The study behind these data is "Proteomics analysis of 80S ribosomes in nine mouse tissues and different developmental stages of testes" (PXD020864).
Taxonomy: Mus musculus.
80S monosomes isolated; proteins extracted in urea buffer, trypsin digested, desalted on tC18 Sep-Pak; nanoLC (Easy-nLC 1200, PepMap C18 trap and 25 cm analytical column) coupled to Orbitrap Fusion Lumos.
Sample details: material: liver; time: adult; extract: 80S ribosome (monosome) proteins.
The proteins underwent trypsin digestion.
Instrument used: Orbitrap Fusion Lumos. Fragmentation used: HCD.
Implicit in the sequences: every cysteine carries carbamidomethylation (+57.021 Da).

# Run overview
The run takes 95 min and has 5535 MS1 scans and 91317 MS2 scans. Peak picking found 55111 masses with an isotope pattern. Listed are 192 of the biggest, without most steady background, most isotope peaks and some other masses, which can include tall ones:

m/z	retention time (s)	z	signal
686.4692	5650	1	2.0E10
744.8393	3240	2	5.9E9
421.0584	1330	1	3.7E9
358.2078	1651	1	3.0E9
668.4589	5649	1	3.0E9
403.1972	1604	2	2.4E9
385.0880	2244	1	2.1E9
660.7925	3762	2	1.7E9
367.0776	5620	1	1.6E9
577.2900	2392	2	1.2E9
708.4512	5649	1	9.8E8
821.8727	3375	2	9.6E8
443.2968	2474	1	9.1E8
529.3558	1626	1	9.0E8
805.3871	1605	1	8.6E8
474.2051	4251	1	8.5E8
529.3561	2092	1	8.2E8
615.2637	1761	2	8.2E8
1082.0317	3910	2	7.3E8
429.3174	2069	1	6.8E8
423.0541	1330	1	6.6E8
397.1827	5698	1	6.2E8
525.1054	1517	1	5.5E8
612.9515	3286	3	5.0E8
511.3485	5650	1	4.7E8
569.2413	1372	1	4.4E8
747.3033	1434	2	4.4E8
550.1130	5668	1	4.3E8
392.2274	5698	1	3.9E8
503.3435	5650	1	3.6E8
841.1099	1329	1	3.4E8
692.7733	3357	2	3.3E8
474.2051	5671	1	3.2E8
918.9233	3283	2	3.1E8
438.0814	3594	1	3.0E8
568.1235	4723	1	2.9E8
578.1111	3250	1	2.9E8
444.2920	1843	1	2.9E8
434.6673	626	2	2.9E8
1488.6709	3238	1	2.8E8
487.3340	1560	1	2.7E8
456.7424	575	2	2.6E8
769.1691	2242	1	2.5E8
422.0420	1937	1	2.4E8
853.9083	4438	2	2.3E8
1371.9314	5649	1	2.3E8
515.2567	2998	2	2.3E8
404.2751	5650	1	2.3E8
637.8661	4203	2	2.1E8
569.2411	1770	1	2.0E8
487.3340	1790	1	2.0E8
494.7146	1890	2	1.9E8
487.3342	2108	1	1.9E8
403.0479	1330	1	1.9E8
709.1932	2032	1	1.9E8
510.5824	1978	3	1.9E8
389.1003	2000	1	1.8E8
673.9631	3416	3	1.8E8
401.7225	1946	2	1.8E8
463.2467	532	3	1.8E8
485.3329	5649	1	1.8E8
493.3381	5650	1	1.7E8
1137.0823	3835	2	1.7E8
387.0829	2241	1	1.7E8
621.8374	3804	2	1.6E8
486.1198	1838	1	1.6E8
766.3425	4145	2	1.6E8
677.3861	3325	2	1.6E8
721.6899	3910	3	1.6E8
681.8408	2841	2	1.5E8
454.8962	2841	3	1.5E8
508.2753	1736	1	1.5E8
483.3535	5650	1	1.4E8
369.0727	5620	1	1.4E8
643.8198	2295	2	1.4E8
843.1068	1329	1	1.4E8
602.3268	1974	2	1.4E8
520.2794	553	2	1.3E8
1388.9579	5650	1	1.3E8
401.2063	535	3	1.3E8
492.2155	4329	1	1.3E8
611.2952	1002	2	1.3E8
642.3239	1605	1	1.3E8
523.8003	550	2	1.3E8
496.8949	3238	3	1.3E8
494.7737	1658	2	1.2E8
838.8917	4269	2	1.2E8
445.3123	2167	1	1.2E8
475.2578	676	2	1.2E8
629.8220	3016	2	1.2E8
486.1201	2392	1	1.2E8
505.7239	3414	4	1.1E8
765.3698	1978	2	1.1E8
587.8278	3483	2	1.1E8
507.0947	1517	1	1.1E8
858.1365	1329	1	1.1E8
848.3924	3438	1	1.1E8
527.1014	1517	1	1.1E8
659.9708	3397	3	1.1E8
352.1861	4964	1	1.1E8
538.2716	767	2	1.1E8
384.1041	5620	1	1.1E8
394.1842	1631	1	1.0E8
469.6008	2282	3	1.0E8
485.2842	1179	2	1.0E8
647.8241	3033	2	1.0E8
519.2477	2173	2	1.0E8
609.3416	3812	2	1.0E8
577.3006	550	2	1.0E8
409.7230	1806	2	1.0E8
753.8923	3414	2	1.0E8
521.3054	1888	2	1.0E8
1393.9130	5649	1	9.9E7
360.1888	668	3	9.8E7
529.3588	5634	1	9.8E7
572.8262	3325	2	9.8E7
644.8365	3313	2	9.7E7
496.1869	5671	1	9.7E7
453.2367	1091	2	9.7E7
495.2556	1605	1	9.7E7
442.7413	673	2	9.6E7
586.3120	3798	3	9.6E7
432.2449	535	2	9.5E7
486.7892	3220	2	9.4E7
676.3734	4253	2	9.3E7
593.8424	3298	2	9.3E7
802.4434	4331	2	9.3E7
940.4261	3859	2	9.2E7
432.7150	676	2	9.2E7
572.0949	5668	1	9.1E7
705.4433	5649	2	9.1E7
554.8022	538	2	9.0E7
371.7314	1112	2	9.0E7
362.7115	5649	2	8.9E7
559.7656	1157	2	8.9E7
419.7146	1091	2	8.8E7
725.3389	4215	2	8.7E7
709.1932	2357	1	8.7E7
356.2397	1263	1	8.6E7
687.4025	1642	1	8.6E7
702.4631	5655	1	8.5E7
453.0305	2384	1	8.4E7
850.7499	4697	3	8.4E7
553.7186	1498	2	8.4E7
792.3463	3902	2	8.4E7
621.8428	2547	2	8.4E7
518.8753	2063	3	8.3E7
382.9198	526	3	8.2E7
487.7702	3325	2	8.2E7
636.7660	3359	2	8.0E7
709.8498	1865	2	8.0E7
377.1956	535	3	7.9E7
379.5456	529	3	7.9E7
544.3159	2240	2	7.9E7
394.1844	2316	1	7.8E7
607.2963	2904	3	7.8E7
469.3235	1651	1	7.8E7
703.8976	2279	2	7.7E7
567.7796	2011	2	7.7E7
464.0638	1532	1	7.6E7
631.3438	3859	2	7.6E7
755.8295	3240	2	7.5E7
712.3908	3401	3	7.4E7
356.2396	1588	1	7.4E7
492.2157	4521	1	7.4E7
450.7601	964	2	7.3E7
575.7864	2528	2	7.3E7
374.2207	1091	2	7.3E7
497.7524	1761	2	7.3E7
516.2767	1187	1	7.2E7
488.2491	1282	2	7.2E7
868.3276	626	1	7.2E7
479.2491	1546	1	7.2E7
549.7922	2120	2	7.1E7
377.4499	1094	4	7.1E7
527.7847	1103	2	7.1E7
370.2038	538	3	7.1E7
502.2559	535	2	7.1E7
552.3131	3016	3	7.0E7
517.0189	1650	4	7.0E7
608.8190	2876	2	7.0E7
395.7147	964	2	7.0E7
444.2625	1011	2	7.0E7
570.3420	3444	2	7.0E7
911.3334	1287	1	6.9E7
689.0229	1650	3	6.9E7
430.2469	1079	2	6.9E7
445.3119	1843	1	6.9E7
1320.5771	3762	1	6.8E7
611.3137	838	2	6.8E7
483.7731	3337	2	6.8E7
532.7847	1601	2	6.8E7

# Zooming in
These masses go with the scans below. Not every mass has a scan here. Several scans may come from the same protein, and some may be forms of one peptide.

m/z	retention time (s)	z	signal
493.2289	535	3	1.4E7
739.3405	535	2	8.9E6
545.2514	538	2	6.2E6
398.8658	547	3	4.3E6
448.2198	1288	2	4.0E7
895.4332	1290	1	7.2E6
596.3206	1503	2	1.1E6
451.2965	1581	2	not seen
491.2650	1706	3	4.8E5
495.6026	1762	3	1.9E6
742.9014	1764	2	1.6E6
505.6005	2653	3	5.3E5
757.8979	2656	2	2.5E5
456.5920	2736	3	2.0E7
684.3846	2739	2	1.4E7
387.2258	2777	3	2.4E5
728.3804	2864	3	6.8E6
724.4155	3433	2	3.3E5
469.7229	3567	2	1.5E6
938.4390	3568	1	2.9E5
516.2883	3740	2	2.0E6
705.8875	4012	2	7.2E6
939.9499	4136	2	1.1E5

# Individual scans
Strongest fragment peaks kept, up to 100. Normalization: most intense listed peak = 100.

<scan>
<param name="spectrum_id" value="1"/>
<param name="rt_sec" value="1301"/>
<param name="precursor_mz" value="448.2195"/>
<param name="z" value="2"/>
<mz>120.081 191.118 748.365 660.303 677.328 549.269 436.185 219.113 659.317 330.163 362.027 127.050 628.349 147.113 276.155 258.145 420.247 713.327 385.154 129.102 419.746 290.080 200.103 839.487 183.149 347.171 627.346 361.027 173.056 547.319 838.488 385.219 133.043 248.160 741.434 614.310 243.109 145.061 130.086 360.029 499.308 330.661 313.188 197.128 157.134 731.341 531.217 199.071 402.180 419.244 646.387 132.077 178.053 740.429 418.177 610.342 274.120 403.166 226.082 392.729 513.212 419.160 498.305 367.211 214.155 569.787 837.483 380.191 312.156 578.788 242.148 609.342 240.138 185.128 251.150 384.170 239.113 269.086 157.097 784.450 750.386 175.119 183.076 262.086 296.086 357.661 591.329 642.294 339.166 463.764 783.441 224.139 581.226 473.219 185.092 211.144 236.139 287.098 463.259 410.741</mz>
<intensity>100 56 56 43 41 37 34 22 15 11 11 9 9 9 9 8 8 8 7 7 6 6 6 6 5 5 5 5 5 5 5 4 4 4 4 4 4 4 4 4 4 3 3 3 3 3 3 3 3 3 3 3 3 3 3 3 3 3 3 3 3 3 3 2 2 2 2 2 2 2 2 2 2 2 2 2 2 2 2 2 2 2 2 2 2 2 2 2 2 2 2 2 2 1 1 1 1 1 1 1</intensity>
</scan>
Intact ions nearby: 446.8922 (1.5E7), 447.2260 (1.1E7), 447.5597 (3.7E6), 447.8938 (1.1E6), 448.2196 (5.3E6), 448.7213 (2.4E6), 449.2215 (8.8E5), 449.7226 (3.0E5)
Interpreted peaks:
147.113 → y1
276.155 → y2
436.185 → y3
549.269 → y4
677.328 → y5
339.166 → y5++
748.365 → y6
219.113 → b2
347.171 → b3
129.102 → y1-H2O
130.086 → y1-NH3
258.145 → y2-H2O
418.177 → y3-H2O
419.160 → y3-NH3
659.317 → y5-H2O
660.303 → y5-NH3
330.163 → y5-H2O++
731.341 → y6-NH3
191.118 → a2
200.103 → AQ internal
214.155 → QL-CO internal
242.148 → QL internal
262.086 → CE-CO internal
274.120 → LC internal
290.080 → CE internal
313.188 → AQL internal
385.154 → LCE-H2O internal
402.180 → QLC internal
403.166 → LCE internal
473.219 → AQLC internal
120.081 → immonium F
133.043 → immonium C(cam)
Proposed peptide: FAQLCEK (high, 99%)
From: Major urinary protein 1 (Mup1, P11588)
Looks chimeric with: GDNQSPIELHTK (3+), giving b2 173.056, y2 248.160, b3 287.098, y3 385.219, y4 498.305, y5 627.346, y6 740.429, y7 837.483

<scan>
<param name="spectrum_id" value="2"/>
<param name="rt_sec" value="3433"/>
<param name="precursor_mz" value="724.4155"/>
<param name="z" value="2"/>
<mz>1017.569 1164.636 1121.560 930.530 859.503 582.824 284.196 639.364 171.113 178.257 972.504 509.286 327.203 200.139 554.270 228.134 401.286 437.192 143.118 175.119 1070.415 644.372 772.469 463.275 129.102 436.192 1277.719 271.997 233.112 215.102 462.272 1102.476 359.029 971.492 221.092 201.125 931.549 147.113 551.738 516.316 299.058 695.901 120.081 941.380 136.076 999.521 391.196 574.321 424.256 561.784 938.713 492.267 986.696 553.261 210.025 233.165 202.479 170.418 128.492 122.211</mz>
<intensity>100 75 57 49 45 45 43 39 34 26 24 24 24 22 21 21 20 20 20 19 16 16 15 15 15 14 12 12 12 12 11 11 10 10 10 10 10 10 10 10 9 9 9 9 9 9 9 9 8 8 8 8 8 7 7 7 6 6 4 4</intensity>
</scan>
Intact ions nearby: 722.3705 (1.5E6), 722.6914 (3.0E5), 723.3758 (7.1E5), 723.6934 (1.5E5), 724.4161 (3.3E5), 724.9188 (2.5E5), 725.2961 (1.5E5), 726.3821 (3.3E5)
Interpreted peaks:
175.119 → y1
401.286 → y3
516.316 → y4
644.372 → y5
772.469 → y6
859.503 → y7
930.530 → y8
1017.569 → y9
509.286 → y9++
1164.636 → y10
582.824 → y10++
1277.719 → y11
639.364 → y11++
695.901 → y12++
171.113 → b2
284.196 → b3
143.118 → a2
120.081 → immonium F
Proposed peptide: GLLFSASKQDLLR (high, 99%)
From: SEC14-like protein 2 (Sec14l2, Q99J08)

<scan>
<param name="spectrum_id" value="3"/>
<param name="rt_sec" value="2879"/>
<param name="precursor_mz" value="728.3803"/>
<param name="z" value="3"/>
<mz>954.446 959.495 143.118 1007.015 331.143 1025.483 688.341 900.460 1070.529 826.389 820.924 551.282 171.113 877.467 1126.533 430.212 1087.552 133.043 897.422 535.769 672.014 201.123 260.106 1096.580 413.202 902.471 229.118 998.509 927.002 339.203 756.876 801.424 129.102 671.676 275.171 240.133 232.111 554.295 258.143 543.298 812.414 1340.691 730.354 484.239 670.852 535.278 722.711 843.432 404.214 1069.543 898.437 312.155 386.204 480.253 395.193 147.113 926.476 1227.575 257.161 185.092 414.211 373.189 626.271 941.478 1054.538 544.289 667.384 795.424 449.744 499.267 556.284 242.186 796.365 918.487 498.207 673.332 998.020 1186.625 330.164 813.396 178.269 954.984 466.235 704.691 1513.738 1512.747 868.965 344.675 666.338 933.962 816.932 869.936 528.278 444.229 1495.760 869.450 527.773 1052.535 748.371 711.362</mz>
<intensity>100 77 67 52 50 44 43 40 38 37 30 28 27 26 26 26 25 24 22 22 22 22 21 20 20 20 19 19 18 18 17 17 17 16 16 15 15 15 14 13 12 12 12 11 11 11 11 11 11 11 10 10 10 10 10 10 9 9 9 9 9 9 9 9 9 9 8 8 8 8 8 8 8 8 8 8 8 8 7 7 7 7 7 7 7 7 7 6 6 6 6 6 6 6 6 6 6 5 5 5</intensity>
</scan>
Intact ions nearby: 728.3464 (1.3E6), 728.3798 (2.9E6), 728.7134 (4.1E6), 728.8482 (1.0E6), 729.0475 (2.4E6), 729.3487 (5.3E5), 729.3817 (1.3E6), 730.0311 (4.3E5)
Interpreted peaks:
147.113 → y1
275.171 → y2
404.214 → y3
551.282 → y4
688.341 → y5
344.675 → y5++
801.424 → y6
902.471 → y7
959.495 → y8
480.253 → y8++
1087.552 → y9
1186.625 → y10
1340.691 → y12
670.852 → y12++
1512.747 → y14
756.876 → y14++
820.924 → y15++
877.467 → y16++
927.002 → y17++
1007.015 → y18++
671.676 → y18+++
171.113 → b2
331.143 → b3
430.212 → b4
543.298 → b5
843.432 → b8
900.460 → b9
499.267 → b10++
1096.580 → b11
816.932 → b16++
954.984 → b18++
129.102 → y1-H2O
257.161 → y2-H2O
258.143 → y2-NH3
386.204 → y3-H2O
941.478 → y8-H2O
1069.543 → y9-H2O
1070.529 → y9-NH3
535.278 → y9-H2O++
535.769 → y9-NH3++
748.371 → y14-NH3++
812.414 → y15-NH3++
918.487 → y17-NH3++
998.020 → y18-H2O++
998.509 → y18-NH3++
143.118 → a2
722.711 → prec-NH3+++
232.111 → VC-CO internal
242.186 → LK internal
260.106 → VC internal
373.189 → CVL internal
133.043 → immonium C(cam)
672.014 → y18+++ 13C
1513.738 → y14 13C
Proposed peptide: AVCVLKGDGPVQGTIHFEQK (high, 99%)
From: Superoxide dismutase [Cu-Zn] (Sod1, P08228)

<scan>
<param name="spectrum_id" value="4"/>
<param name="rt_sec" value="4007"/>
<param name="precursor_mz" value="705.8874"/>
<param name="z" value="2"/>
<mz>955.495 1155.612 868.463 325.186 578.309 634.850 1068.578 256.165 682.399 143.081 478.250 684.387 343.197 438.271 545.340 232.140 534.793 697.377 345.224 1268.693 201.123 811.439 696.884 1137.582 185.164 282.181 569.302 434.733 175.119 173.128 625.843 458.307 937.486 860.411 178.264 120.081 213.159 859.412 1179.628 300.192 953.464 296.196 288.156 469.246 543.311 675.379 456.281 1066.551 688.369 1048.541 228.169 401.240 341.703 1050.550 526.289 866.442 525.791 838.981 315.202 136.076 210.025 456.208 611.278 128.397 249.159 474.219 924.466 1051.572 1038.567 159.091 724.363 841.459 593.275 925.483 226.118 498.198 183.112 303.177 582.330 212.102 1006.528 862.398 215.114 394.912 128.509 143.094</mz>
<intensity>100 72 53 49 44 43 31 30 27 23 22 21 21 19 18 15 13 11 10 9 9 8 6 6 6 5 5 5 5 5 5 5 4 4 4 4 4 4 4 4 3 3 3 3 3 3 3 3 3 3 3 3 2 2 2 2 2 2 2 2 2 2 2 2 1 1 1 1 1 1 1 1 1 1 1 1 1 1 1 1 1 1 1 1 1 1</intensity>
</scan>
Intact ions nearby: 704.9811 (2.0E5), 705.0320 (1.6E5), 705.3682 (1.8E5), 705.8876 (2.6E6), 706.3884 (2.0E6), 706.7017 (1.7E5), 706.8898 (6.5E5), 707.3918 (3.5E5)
Interpreted peaks:
175.119 → y1
232.140 → y2
345.224 → y3
458.307 → y4
545.340 → y5
682.399 → y6
341.703 → y6++
811.439 → y7
868.463 → y8
434.733 → y8++
955.495 → y9
478.250 → y9++
1068.578 → y10
534.793 → y10++
1155.612 → y11
578.309 → y11++
1268.693 → y12
634.850 → y12++
143.081 → b1
256.165 → b2
343.197 → b3
456.281 → b4
543.311 → b5
866.442 → b8
953.464 → b9
1066.551 → b10
1179.628 → b11
215.114 → y2-NH3
937.486 → y9-H2O
469.246 → y9-H2O++
525.791 → y10-H2O++
569.302 → y11-H2O++
625.843 → y12-H2O++
325.186 → b3-H2O
438.271 → b4-H2O
1048.541 → b10-H2O
228.169 → a2
315.202 → a3
696.884 → prec-H2O++
697.377 → prec-NH3++
173.128 → IS-CO internal
183.112 → IS-H2O internal
201.123 → IS internal
288.156 → SLS internal
401.240 → ISLS internal
526.289 → y10-H2O++ 13C
Proposed peptide: [Carbamyl]-VISLSGEHSIIGR (medium, 80%) or none of these (very low, 20%)
From: Superoxide dismutase [Cu-Zn] (Sod1, P08228), if the peptide is right

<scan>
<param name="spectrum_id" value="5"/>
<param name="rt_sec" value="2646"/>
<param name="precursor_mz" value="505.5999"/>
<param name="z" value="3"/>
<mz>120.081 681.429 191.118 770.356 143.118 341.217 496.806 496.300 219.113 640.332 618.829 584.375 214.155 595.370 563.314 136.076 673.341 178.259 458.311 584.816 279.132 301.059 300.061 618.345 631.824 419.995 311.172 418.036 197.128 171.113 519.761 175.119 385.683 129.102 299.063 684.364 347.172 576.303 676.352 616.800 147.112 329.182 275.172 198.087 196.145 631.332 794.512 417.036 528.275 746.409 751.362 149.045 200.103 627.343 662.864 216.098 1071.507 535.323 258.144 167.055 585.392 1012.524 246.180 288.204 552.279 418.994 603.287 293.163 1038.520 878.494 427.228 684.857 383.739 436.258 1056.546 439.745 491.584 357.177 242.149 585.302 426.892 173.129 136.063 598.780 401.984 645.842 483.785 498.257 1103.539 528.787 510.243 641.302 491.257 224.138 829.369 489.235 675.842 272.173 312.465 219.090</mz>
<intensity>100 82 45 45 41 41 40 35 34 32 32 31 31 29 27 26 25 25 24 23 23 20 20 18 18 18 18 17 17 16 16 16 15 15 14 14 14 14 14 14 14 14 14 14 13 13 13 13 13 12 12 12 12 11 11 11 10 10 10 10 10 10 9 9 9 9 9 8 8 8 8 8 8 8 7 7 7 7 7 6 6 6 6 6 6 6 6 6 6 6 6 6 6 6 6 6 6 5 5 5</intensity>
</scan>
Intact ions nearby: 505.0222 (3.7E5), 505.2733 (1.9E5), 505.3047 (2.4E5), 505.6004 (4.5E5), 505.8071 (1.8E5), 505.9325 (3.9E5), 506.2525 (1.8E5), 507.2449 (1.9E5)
Interpreted peaks:
175.119 → y1
288.204 → y2
458.311 → y4
595.370 → y5
383.739 → y6++
528.275 → y8++
584.816 → y9++
684.364 → y11++
219.113 → b2
347.172 → b3
878.494 → y7-NH3
439.745 → y7-NH3++
1038.520 → y8-NH3
519.761 → y8-NH3++
576.303 → y9-NH3++
640.332 → y10-NH3++
675.842 → y11-NH3++
191.118 → a2
120.081 → immonium F
Proposed peptide: FAQLCEK[Carbamyl]HGILR (fairly high, 90%)
From: Major urinary protein 1 (Mup1, P11588)

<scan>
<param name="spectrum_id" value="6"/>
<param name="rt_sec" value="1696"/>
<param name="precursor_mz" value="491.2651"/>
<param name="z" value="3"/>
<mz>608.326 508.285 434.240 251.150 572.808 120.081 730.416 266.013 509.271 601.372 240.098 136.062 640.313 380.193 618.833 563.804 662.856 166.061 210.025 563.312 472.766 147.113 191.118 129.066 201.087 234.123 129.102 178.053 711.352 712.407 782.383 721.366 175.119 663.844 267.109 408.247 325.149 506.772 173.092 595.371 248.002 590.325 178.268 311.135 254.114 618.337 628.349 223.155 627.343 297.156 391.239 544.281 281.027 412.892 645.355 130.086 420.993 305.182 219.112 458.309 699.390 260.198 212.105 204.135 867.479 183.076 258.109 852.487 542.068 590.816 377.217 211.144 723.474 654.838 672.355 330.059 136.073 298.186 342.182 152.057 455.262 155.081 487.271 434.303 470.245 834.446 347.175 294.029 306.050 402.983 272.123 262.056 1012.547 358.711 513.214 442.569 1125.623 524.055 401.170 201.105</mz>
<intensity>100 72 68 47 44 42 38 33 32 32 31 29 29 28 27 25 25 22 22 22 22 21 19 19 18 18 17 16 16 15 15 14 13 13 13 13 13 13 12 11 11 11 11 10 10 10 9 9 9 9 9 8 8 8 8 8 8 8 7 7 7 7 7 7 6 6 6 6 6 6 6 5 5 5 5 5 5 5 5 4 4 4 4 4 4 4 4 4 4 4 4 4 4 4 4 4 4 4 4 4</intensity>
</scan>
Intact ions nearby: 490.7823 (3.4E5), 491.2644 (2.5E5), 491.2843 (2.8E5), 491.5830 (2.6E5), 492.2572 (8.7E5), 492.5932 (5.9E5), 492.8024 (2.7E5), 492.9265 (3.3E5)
Relative to scan 5, the neutral mass is about 43.00 Da lighter. Shared peaks include scan 5's b2, b3, y1, y4 and y5. Shifted by that mass, divided by the ion's charge: scan 5's y8++ to 506.772, y9++ to 563.312, y11++ to 662.856.
Interpreted peaks:
175.119 → y1
458.309 → y4
595.371 → y5
298.186 → y5++
723.474 → y6
1012.547 → y8
506.772 → y8++
1125.623 → y9
563.312 → y9++
627.343 → y10++
662.856 → y11++
219.112 → b2
347.175 → b3
618.337 → y10-H2O++
618.833 → y10-NH3++
201.105 → b2-H2O
191.118 → a2
120.081 → immonium F
Proposed peptide: FAQLCEKHGILR (high, 99%)
From: Major urinary protein 1 (Mup1, P11588)
Looks chimeric with: IHEPIMLK (2+), giving y1 147.113, b2 251.150, y2 260.198, b3 380.193, y3 391.239, y5 601.372, b6 721.366, y6 730.416, y7 867.479

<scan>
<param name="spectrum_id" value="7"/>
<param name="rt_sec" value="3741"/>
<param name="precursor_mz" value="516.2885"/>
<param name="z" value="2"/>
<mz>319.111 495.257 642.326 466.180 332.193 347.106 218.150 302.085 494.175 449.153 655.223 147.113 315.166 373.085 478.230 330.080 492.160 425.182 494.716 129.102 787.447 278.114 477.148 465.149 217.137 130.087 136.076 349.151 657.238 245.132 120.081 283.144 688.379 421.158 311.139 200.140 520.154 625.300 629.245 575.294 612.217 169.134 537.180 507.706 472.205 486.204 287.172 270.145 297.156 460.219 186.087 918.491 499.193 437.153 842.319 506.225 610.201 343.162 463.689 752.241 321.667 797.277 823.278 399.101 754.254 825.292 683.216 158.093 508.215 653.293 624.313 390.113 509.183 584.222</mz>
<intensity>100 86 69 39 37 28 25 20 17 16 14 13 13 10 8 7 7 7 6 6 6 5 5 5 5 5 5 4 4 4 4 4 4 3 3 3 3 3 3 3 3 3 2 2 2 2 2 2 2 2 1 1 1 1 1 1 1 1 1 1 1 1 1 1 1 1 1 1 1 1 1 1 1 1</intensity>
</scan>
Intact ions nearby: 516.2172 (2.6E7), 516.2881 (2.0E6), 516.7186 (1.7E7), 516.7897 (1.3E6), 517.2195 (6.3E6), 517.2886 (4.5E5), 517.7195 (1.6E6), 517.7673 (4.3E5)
Interpreted peaks:
147.113 → y1
575.294 → y5
688.379 → y6
787.447 → y7
918.491 → y8
245.132 → b2
129.102 → y1-H2O
130.087 → y1-NH3
217.137 → a2
Proposed peptide: IMVLGANWK (fairly high, 90%)
From: SEC14-like protein 2 (Sec14l2, Q99J08)

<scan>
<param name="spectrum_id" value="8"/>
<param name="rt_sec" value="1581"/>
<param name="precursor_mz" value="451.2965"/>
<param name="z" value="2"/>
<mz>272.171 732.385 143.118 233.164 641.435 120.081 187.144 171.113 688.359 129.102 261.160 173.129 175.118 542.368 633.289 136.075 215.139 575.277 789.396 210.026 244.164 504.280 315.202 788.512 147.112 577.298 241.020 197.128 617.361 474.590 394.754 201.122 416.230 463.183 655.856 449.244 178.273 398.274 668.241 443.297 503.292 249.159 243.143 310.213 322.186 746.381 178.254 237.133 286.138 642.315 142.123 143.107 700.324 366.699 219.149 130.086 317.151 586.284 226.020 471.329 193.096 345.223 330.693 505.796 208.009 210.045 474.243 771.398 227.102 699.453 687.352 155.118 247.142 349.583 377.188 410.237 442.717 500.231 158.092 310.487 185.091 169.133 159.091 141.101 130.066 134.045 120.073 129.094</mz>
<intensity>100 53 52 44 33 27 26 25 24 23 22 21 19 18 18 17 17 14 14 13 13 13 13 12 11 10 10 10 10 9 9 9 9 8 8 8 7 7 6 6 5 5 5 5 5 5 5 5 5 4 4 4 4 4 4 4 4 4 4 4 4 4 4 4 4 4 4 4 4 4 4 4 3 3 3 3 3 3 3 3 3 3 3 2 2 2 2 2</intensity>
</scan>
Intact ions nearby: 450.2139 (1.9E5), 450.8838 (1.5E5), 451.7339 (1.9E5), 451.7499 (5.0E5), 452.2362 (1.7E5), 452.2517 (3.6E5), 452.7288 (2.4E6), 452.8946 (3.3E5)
Interpreted peaks:
147.112 → y1
244.164 → y2
315.202 → y3
443.297 → y4
542.368 → y5
641.435 → y6
394.754 → y7++
261.160 → b2
129.102 → y1-H2O
130.086 → y1-NH3
233.164 → a2
398.274 → VVKA internal
120.081 → immonium F
Proposed peptide: LFVVKAPK (high, 99%)
From: SEC14-like protein 2 (Sec14l2, Q99J08)

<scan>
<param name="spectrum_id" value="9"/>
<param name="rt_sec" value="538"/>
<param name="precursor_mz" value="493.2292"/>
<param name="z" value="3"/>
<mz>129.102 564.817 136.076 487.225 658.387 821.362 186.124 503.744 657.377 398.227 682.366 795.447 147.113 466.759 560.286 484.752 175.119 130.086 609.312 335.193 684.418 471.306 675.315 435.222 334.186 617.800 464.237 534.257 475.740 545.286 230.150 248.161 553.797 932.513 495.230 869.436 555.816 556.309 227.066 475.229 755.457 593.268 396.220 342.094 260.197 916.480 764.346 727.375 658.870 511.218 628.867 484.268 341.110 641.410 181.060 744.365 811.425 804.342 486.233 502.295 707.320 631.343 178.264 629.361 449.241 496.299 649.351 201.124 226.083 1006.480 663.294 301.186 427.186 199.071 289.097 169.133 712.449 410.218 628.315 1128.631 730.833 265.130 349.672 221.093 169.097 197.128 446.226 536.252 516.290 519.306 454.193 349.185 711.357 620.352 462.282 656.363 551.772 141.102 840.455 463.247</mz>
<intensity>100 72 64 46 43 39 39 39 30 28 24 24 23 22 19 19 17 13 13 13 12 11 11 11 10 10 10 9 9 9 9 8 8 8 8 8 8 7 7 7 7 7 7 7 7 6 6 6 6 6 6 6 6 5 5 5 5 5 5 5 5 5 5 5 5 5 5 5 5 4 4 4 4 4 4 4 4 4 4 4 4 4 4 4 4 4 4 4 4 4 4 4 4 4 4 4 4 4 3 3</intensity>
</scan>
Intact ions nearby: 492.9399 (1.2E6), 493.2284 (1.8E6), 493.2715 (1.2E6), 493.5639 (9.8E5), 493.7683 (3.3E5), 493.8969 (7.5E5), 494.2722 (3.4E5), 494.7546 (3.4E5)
Interpreted peaks:
147.113 → y1
248.161 → y2
335.193 → y3
464.237 → y4
707.320 → y6
764.346 → y7
821.362 → y8
475.229 → y9++
1006.480 → y10
503.744 → y10++
560.286 → y11++
617.800 → y12++
675.315 → y13++
129.102 → y1-H2O
130.086 → y1-NH3
230.150 → y2-H2O
446.226 → y4-H2O
804.342 → y8-NH3
495.230 → y10-NH3++
551.772 → y11-NH3++
226.083 → b2-H2O
227.066 → b2-NH3
341.110 → b3-H2O
342.094 → b3-NH3
454.193 → b4-H2O
511.218 → b5-H2O
487.225 → prec-H2O+++
Proposed peptide: QDDLGKGGNEESTK (high, 99%)
From: Superoxide dismutase [Cu-Zn] (Sod1, P08228)

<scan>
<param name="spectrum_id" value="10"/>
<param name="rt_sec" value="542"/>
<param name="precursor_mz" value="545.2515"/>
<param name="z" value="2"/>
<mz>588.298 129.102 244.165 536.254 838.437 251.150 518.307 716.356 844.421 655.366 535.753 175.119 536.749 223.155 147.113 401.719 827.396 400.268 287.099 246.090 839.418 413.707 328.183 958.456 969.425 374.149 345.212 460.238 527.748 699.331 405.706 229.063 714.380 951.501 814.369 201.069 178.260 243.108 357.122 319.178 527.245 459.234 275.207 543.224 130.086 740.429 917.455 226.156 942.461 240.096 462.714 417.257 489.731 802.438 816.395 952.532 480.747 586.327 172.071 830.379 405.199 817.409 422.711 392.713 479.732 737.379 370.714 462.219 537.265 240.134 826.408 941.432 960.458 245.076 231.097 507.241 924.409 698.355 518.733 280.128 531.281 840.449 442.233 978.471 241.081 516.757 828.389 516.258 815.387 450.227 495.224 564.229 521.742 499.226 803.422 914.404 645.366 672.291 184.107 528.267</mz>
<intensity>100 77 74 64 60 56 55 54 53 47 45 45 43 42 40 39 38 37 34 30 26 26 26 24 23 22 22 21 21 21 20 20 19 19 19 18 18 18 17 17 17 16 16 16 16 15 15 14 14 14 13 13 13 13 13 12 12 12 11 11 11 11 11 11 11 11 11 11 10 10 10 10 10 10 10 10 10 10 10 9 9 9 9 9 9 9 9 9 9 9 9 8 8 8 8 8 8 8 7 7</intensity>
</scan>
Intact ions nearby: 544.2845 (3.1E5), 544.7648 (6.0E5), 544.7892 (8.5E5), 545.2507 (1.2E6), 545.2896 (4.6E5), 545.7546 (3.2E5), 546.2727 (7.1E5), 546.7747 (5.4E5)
Interpreted peaks:
147.113 → y1
244.165 → y2
345.212 → y3
460.238 → y4
531.281 → y5
588.298 → y6
716.356 → y7
844.421 → y8
422.711 → y8++
958.456 → y9
479.732 → y9++
246.090 → b2
374.149 → b3
129.102 → y1-H2O
130.086 → y1-NH3
226.156 → y2-H2O
328.183 → y3-NH3
442.233 → y4-H2O
699.331 → y7-NH3
826.408 → y8-H2O
827.396 → y8-NH3
413.707 → y8-H2O++
941.432 → y9-NH3
229.063 → b2-NH3
357.122 → b3-NH3
Proposed peptide: MNQQGADTPK (high, 99%)
From: SEC14-like protein 2 (Sec14l2, Q99J08)

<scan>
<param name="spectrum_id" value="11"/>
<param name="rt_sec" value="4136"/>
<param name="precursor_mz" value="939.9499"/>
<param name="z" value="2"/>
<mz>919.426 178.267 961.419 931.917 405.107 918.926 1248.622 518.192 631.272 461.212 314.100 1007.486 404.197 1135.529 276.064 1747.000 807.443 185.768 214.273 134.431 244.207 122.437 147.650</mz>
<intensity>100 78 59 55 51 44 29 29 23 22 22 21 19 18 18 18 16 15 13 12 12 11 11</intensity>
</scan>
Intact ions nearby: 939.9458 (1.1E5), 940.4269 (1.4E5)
Interpreted peaks:
1007.486 → y8
1135.529 → y9
1248.622 → y10
276.064 → b2
405.107 → b3
518.192 → b4
631.272 → b5
Proposed peptide: DCELLLQECIQQTTK (fairly high, 90%)
From: SEC14-like protein 2 (Sec14l2, Q99J08)

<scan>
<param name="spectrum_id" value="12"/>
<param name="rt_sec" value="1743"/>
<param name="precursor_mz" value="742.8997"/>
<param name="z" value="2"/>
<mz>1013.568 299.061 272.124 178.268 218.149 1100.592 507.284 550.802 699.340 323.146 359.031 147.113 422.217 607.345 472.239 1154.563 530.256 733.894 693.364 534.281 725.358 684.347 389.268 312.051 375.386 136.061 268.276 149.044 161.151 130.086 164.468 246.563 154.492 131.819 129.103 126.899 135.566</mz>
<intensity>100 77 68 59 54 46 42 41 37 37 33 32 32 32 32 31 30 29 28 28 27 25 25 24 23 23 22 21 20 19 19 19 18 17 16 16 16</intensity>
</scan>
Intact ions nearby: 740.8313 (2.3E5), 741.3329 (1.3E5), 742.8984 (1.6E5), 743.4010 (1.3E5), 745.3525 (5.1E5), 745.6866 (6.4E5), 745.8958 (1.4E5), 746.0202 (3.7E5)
Interpreted peaks:
147.113 → y1
218.149 → y2
1013.568 → y9
507.284 → y9++
1100.592 → y10
550.802 → y10++
607.345 → y11++
693.364 → y13++
272.124 → b3
472.239 → b5
1154.563 → b11
130.086 → y1-NH3
129.103 → a2
733.894 → prec-H2O++
Proposed peptide: VGDLSPKQEEALAK (high, 99%)
From: SEC14-like protein 2 (Sec14l2, Q99J08)

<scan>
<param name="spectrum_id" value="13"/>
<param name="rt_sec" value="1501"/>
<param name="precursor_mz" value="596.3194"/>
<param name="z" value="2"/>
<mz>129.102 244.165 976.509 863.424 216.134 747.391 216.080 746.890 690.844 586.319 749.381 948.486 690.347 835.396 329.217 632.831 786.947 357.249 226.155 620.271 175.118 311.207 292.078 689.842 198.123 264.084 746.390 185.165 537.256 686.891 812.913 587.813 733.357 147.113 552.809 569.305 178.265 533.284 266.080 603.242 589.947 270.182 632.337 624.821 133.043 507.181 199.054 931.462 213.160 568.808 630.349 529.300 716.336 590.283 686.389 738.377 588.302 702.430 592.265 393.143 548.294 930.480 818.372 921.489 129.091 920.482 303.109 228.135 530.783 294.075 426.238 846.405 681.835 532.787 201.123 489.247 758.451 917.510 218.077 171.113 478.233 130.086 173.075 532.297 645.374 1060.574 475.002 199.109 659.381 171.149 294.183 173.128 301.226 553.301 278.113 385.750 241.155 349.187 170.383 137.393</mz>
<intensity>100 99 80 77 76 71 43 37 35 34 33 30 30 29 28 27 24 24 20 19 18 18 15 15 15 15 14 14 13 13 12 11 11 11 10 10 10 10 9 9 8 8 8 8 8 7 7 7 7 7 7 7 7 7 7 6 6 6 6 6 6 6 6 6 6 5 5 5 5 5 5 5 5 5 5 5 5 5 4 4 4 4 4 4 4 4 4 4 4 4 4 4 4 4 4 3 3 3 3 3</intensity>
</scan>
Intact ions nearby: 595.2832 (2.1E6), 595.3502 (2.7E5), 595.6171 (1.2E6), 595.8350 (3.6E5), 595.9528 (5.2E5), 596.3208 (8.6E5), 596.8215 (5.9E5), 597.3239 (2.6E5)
Interpreted peaks:
147.113 → y1
244.165 → y2
357.249 → y3
529.300 → y5
586.319 → y6
749.381 → y7
863.424 → y8
976.509 → y9
552.809 → y10++
216.134 → b2
329.217 → b3
835.396 → b8
948.486 → b9
129.102 → y1-H2O
130.086 → y1-NH3
226.155 → y2-H2O
846.405 → y8-NH3
198.123 → b2-H2O
199.109 → b2-NH3
311.207 → b3-H2O
426.238 → b4-NH3
818.372 → b8-NH3
301.226 → a3
920.482 → a9
587.813 → prec-NH3++
228.135 → IN internal
278.113 → NY internal
393.143 → YGGD internal
921.489 → a9 13C
Proposed peptide: SKINYGGDIPK (high, 99%)
From: SEC14-like protein 2 (Sec14l2, Q99J08)

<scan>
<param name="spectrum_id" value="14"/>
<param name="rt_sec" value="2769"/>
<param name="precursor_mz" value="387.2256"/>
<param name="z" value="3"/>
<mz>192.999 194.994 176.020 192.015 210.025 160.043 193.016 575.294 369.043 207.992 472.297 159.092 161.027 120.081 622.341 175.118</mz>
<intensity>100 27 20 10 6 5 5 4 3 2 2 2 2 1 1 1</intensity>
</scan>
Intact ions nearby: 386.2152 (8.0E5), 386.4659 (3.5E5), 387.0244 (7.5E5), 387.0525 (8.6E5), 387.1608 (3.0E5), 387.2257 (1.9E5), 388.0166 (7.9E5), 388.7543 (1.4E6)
Interpreted peaks:
575.294 → y5
472.297 → b4
159.092 → immonium W
Proposed peptide: KIMVLGANWK (low, 60%) or none of these (low, 40%)
From: SEC14-like protein 2 (Sec14l2, Q99J08), if the peptide is right

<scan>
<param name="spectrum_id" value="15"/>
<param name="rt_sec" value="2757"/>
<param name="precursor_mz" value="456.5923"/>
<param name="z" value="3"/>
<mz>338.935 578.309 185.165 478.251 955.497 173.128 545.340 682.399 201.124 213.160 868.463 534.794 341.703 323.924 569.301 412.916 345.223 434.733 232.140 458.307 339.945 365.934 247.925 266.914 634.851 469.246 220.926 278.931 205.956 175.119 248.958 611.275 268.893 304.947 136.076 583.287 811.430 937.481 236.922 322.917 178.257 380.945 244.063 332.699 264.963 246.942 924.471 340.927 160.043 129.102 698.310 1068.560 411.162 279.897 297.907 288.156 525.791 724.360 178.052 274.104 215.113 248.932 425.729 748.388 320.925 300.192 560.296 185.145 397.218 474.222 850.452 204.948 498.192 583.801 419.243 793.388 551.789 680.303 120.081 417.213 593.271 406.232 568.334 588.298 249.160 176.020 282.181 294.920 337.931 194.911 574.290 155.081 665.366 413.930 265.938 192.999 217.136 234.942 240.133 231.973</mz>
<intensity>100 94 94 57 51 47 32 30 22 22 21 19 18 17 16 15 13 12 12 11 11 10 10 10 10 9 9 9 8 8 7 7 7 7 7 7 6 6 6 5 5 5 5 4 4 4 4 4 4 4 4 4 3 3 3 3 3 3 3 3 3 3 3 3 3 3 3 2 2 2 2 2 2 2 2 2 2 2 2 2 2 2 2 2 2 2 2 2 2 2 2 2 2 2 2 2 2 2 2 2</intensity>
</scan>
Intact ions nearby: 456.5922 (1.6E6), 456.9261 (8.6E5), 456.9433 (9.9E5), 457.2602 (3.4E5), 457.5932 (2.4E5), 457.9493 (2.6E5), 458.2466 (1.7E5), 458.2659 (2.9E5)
Interpreted peaks:
175.119 → y1
232.140 → y2
345.223 → y3
458.307 → y4
545.340 → y5
682.399 → y6
341.703 → y6++
868.463 → y8
434.733 → y8++
955.497 → y9
478.251 → y9++
534.794 → y10++
578.309 → y11++
634.851 → y12++
213.160 → b2
300.192 → b3
215.113 → y2-NH3
665.366 → y6-NH3
332.699 → y6-H2O++
397.218 → y7-H2O++
850.452 → y8-H2O
425.729 → y8-H2O++
937.481 → y9-H2O
469.246 → y9-H2O++
525.791 → y10-H2O++
569.301 → y11-H2O++
282.181 → b3-H2O
185.165 → a2
173.128 → IS-CO internal
201.124 → IS internal
274.104 → SGE internal
288.156 → SLS internal
411.162 → SGEH internal
Proposed peptide: VISLSGEHSIIGR (high, 99%)
From: Superoxide dismutase [Cu-Zn] (Sod1, P08228)

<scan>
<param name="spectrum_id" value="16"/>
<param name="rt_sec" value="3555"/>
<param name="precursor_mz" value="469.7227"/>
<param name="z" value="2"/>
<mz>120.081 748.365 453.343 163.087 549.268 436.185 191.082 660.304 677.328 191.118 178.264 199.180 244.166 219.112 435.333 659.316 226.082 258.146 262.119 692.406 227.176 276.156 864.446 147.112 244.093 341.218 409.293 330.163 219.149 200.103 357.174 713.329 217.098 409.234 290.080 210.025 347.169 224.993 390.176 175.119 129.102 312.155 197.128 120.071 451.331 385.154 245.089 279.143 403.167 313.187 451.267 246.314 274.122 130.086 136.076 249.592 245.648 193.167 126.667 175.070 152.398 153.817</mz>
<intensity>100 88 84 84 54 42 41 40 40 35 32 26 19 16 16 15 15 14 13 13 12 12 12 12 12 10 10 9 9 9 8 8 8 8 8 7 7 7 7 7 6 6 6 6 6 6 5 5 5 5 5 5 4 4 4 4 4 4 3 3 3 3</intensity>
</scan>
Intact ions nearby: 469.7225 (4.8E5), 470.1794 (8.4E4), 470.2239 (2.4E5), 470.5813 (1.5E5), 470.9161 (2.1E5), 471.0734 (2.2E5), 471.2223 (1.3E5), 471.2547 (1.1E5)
Relative to scan 1, the neutral mass is about 43.01 Da heavier. Shared peaks include that scan's y1, y2, y3, y4, y5 and y6. Moved by the same mass: scan 1's b2 to 262.119, b3 to 390.176.
Interpreted peaks:
147.112 → y1
276.156 → y2
436.185 → y3
549.268 → y4
677.328 → y5
748.365 → y6
191.082 → b1
262.119 → b2
390.176 → b3
129.102 → y1-H2O
130.086 → y1-NH3
258.146 → y2-H2O
659.316 → y5-H2O
660.304 → y5-NH3
330.163 → y5-H2O++
163.087 → a1
200.103 → AQ internal
274.122 → LC internal
290.080 → CE internal
313.187 → AQL internal
385.154 → LCE-H2O internal
403.167 → LCE internal
120.081 → immonium F
Proposed peptide: [Carbamyl]-FAQLCEK (fairly high, 85%) or none of these (very low, 15%)
From: Major urinary protein 1 (Mup1, P11588)

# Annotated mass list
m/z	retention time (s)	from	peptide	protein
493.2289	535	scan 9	QDDLGKGGNEESTK	Sod1
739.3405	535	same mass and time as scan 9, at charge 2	QDDLGKGGNEESTK	Sod1
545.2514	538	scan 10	MNQQGADTPK	Sec14l2
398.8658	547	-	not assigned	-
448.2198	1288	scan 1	FAQLCEK	Mup1
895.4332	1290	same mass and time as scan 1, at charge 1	FAQLCEK	Mup1
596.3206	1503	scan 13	SKINYGGDIPK	Sec14l2
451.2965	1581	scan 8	LFVVKAPK	Sec14l2
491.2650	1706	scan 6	FAQLCEKHGILR	Mup1
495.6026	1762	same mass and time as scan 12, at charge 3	VGDLSPKQEEALAK	Sec14l2
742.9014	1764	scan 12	VGDLSPKQEEALAK	Sec14l2
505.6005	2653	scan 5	FAQLCEK[Carbamyl]HGILR	Mup1
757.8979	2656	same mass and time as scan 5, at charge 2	FAQLCEK[Carbamyl]HGILR	Mup1
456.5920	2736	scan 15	VISLSGEHSIIGR	Sod1
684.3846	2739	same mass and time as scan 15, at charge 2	VISLSGEHSIIGR	Sod1
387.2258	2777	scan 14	KIMVLGANWK (uncertain)	Sec14l2, if the peptide is right
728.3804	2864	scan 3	AVCVLKGDGPVQGTIHFEQK	Sod1
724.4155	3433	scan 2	GLLFSASKQDLLR	Sec14l2
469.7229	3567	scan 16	[Carbamyl]-FAQLCEK	Mup1
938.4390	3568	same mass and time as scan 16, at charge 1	[Carbamyl]-FAQLCEK	Mup1
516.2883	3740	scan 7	IMVLGANWK	Sec14l2
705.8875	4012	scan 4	[Carbamyl]-VISLSGEHSIIGR (uncertain)	Sod1, if the peptide is right
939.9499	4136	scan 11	DCELLLQECIQQTTK	Sec14l2

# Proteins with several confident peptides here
- Scans 1, 5, 6 and 16: 2 peptides of Major urinary protein 1 (Mup1, P11588). These scans cover residues 152-163 of its 180 residues.
- Scans 2, 7, 8, 10, 11, 12 and 13: 7 peptides of SEC14-like protein 2 (Sec14l2, Q99J08). These scans cover residues 5-18, 110-122, 127-141, 189-196, 217-225, 256-266 and 394-403 of its 403 residues. Scan 14 may belong here too.
- Scans 3, 9 and 15: 3 peptides of Superoxide dismutase [Cu-Zn] (Sod1, P08228). These scans cover residues 5-24, 104-116 and 124-137 of its 154 residues. Scan 4 may belong here too.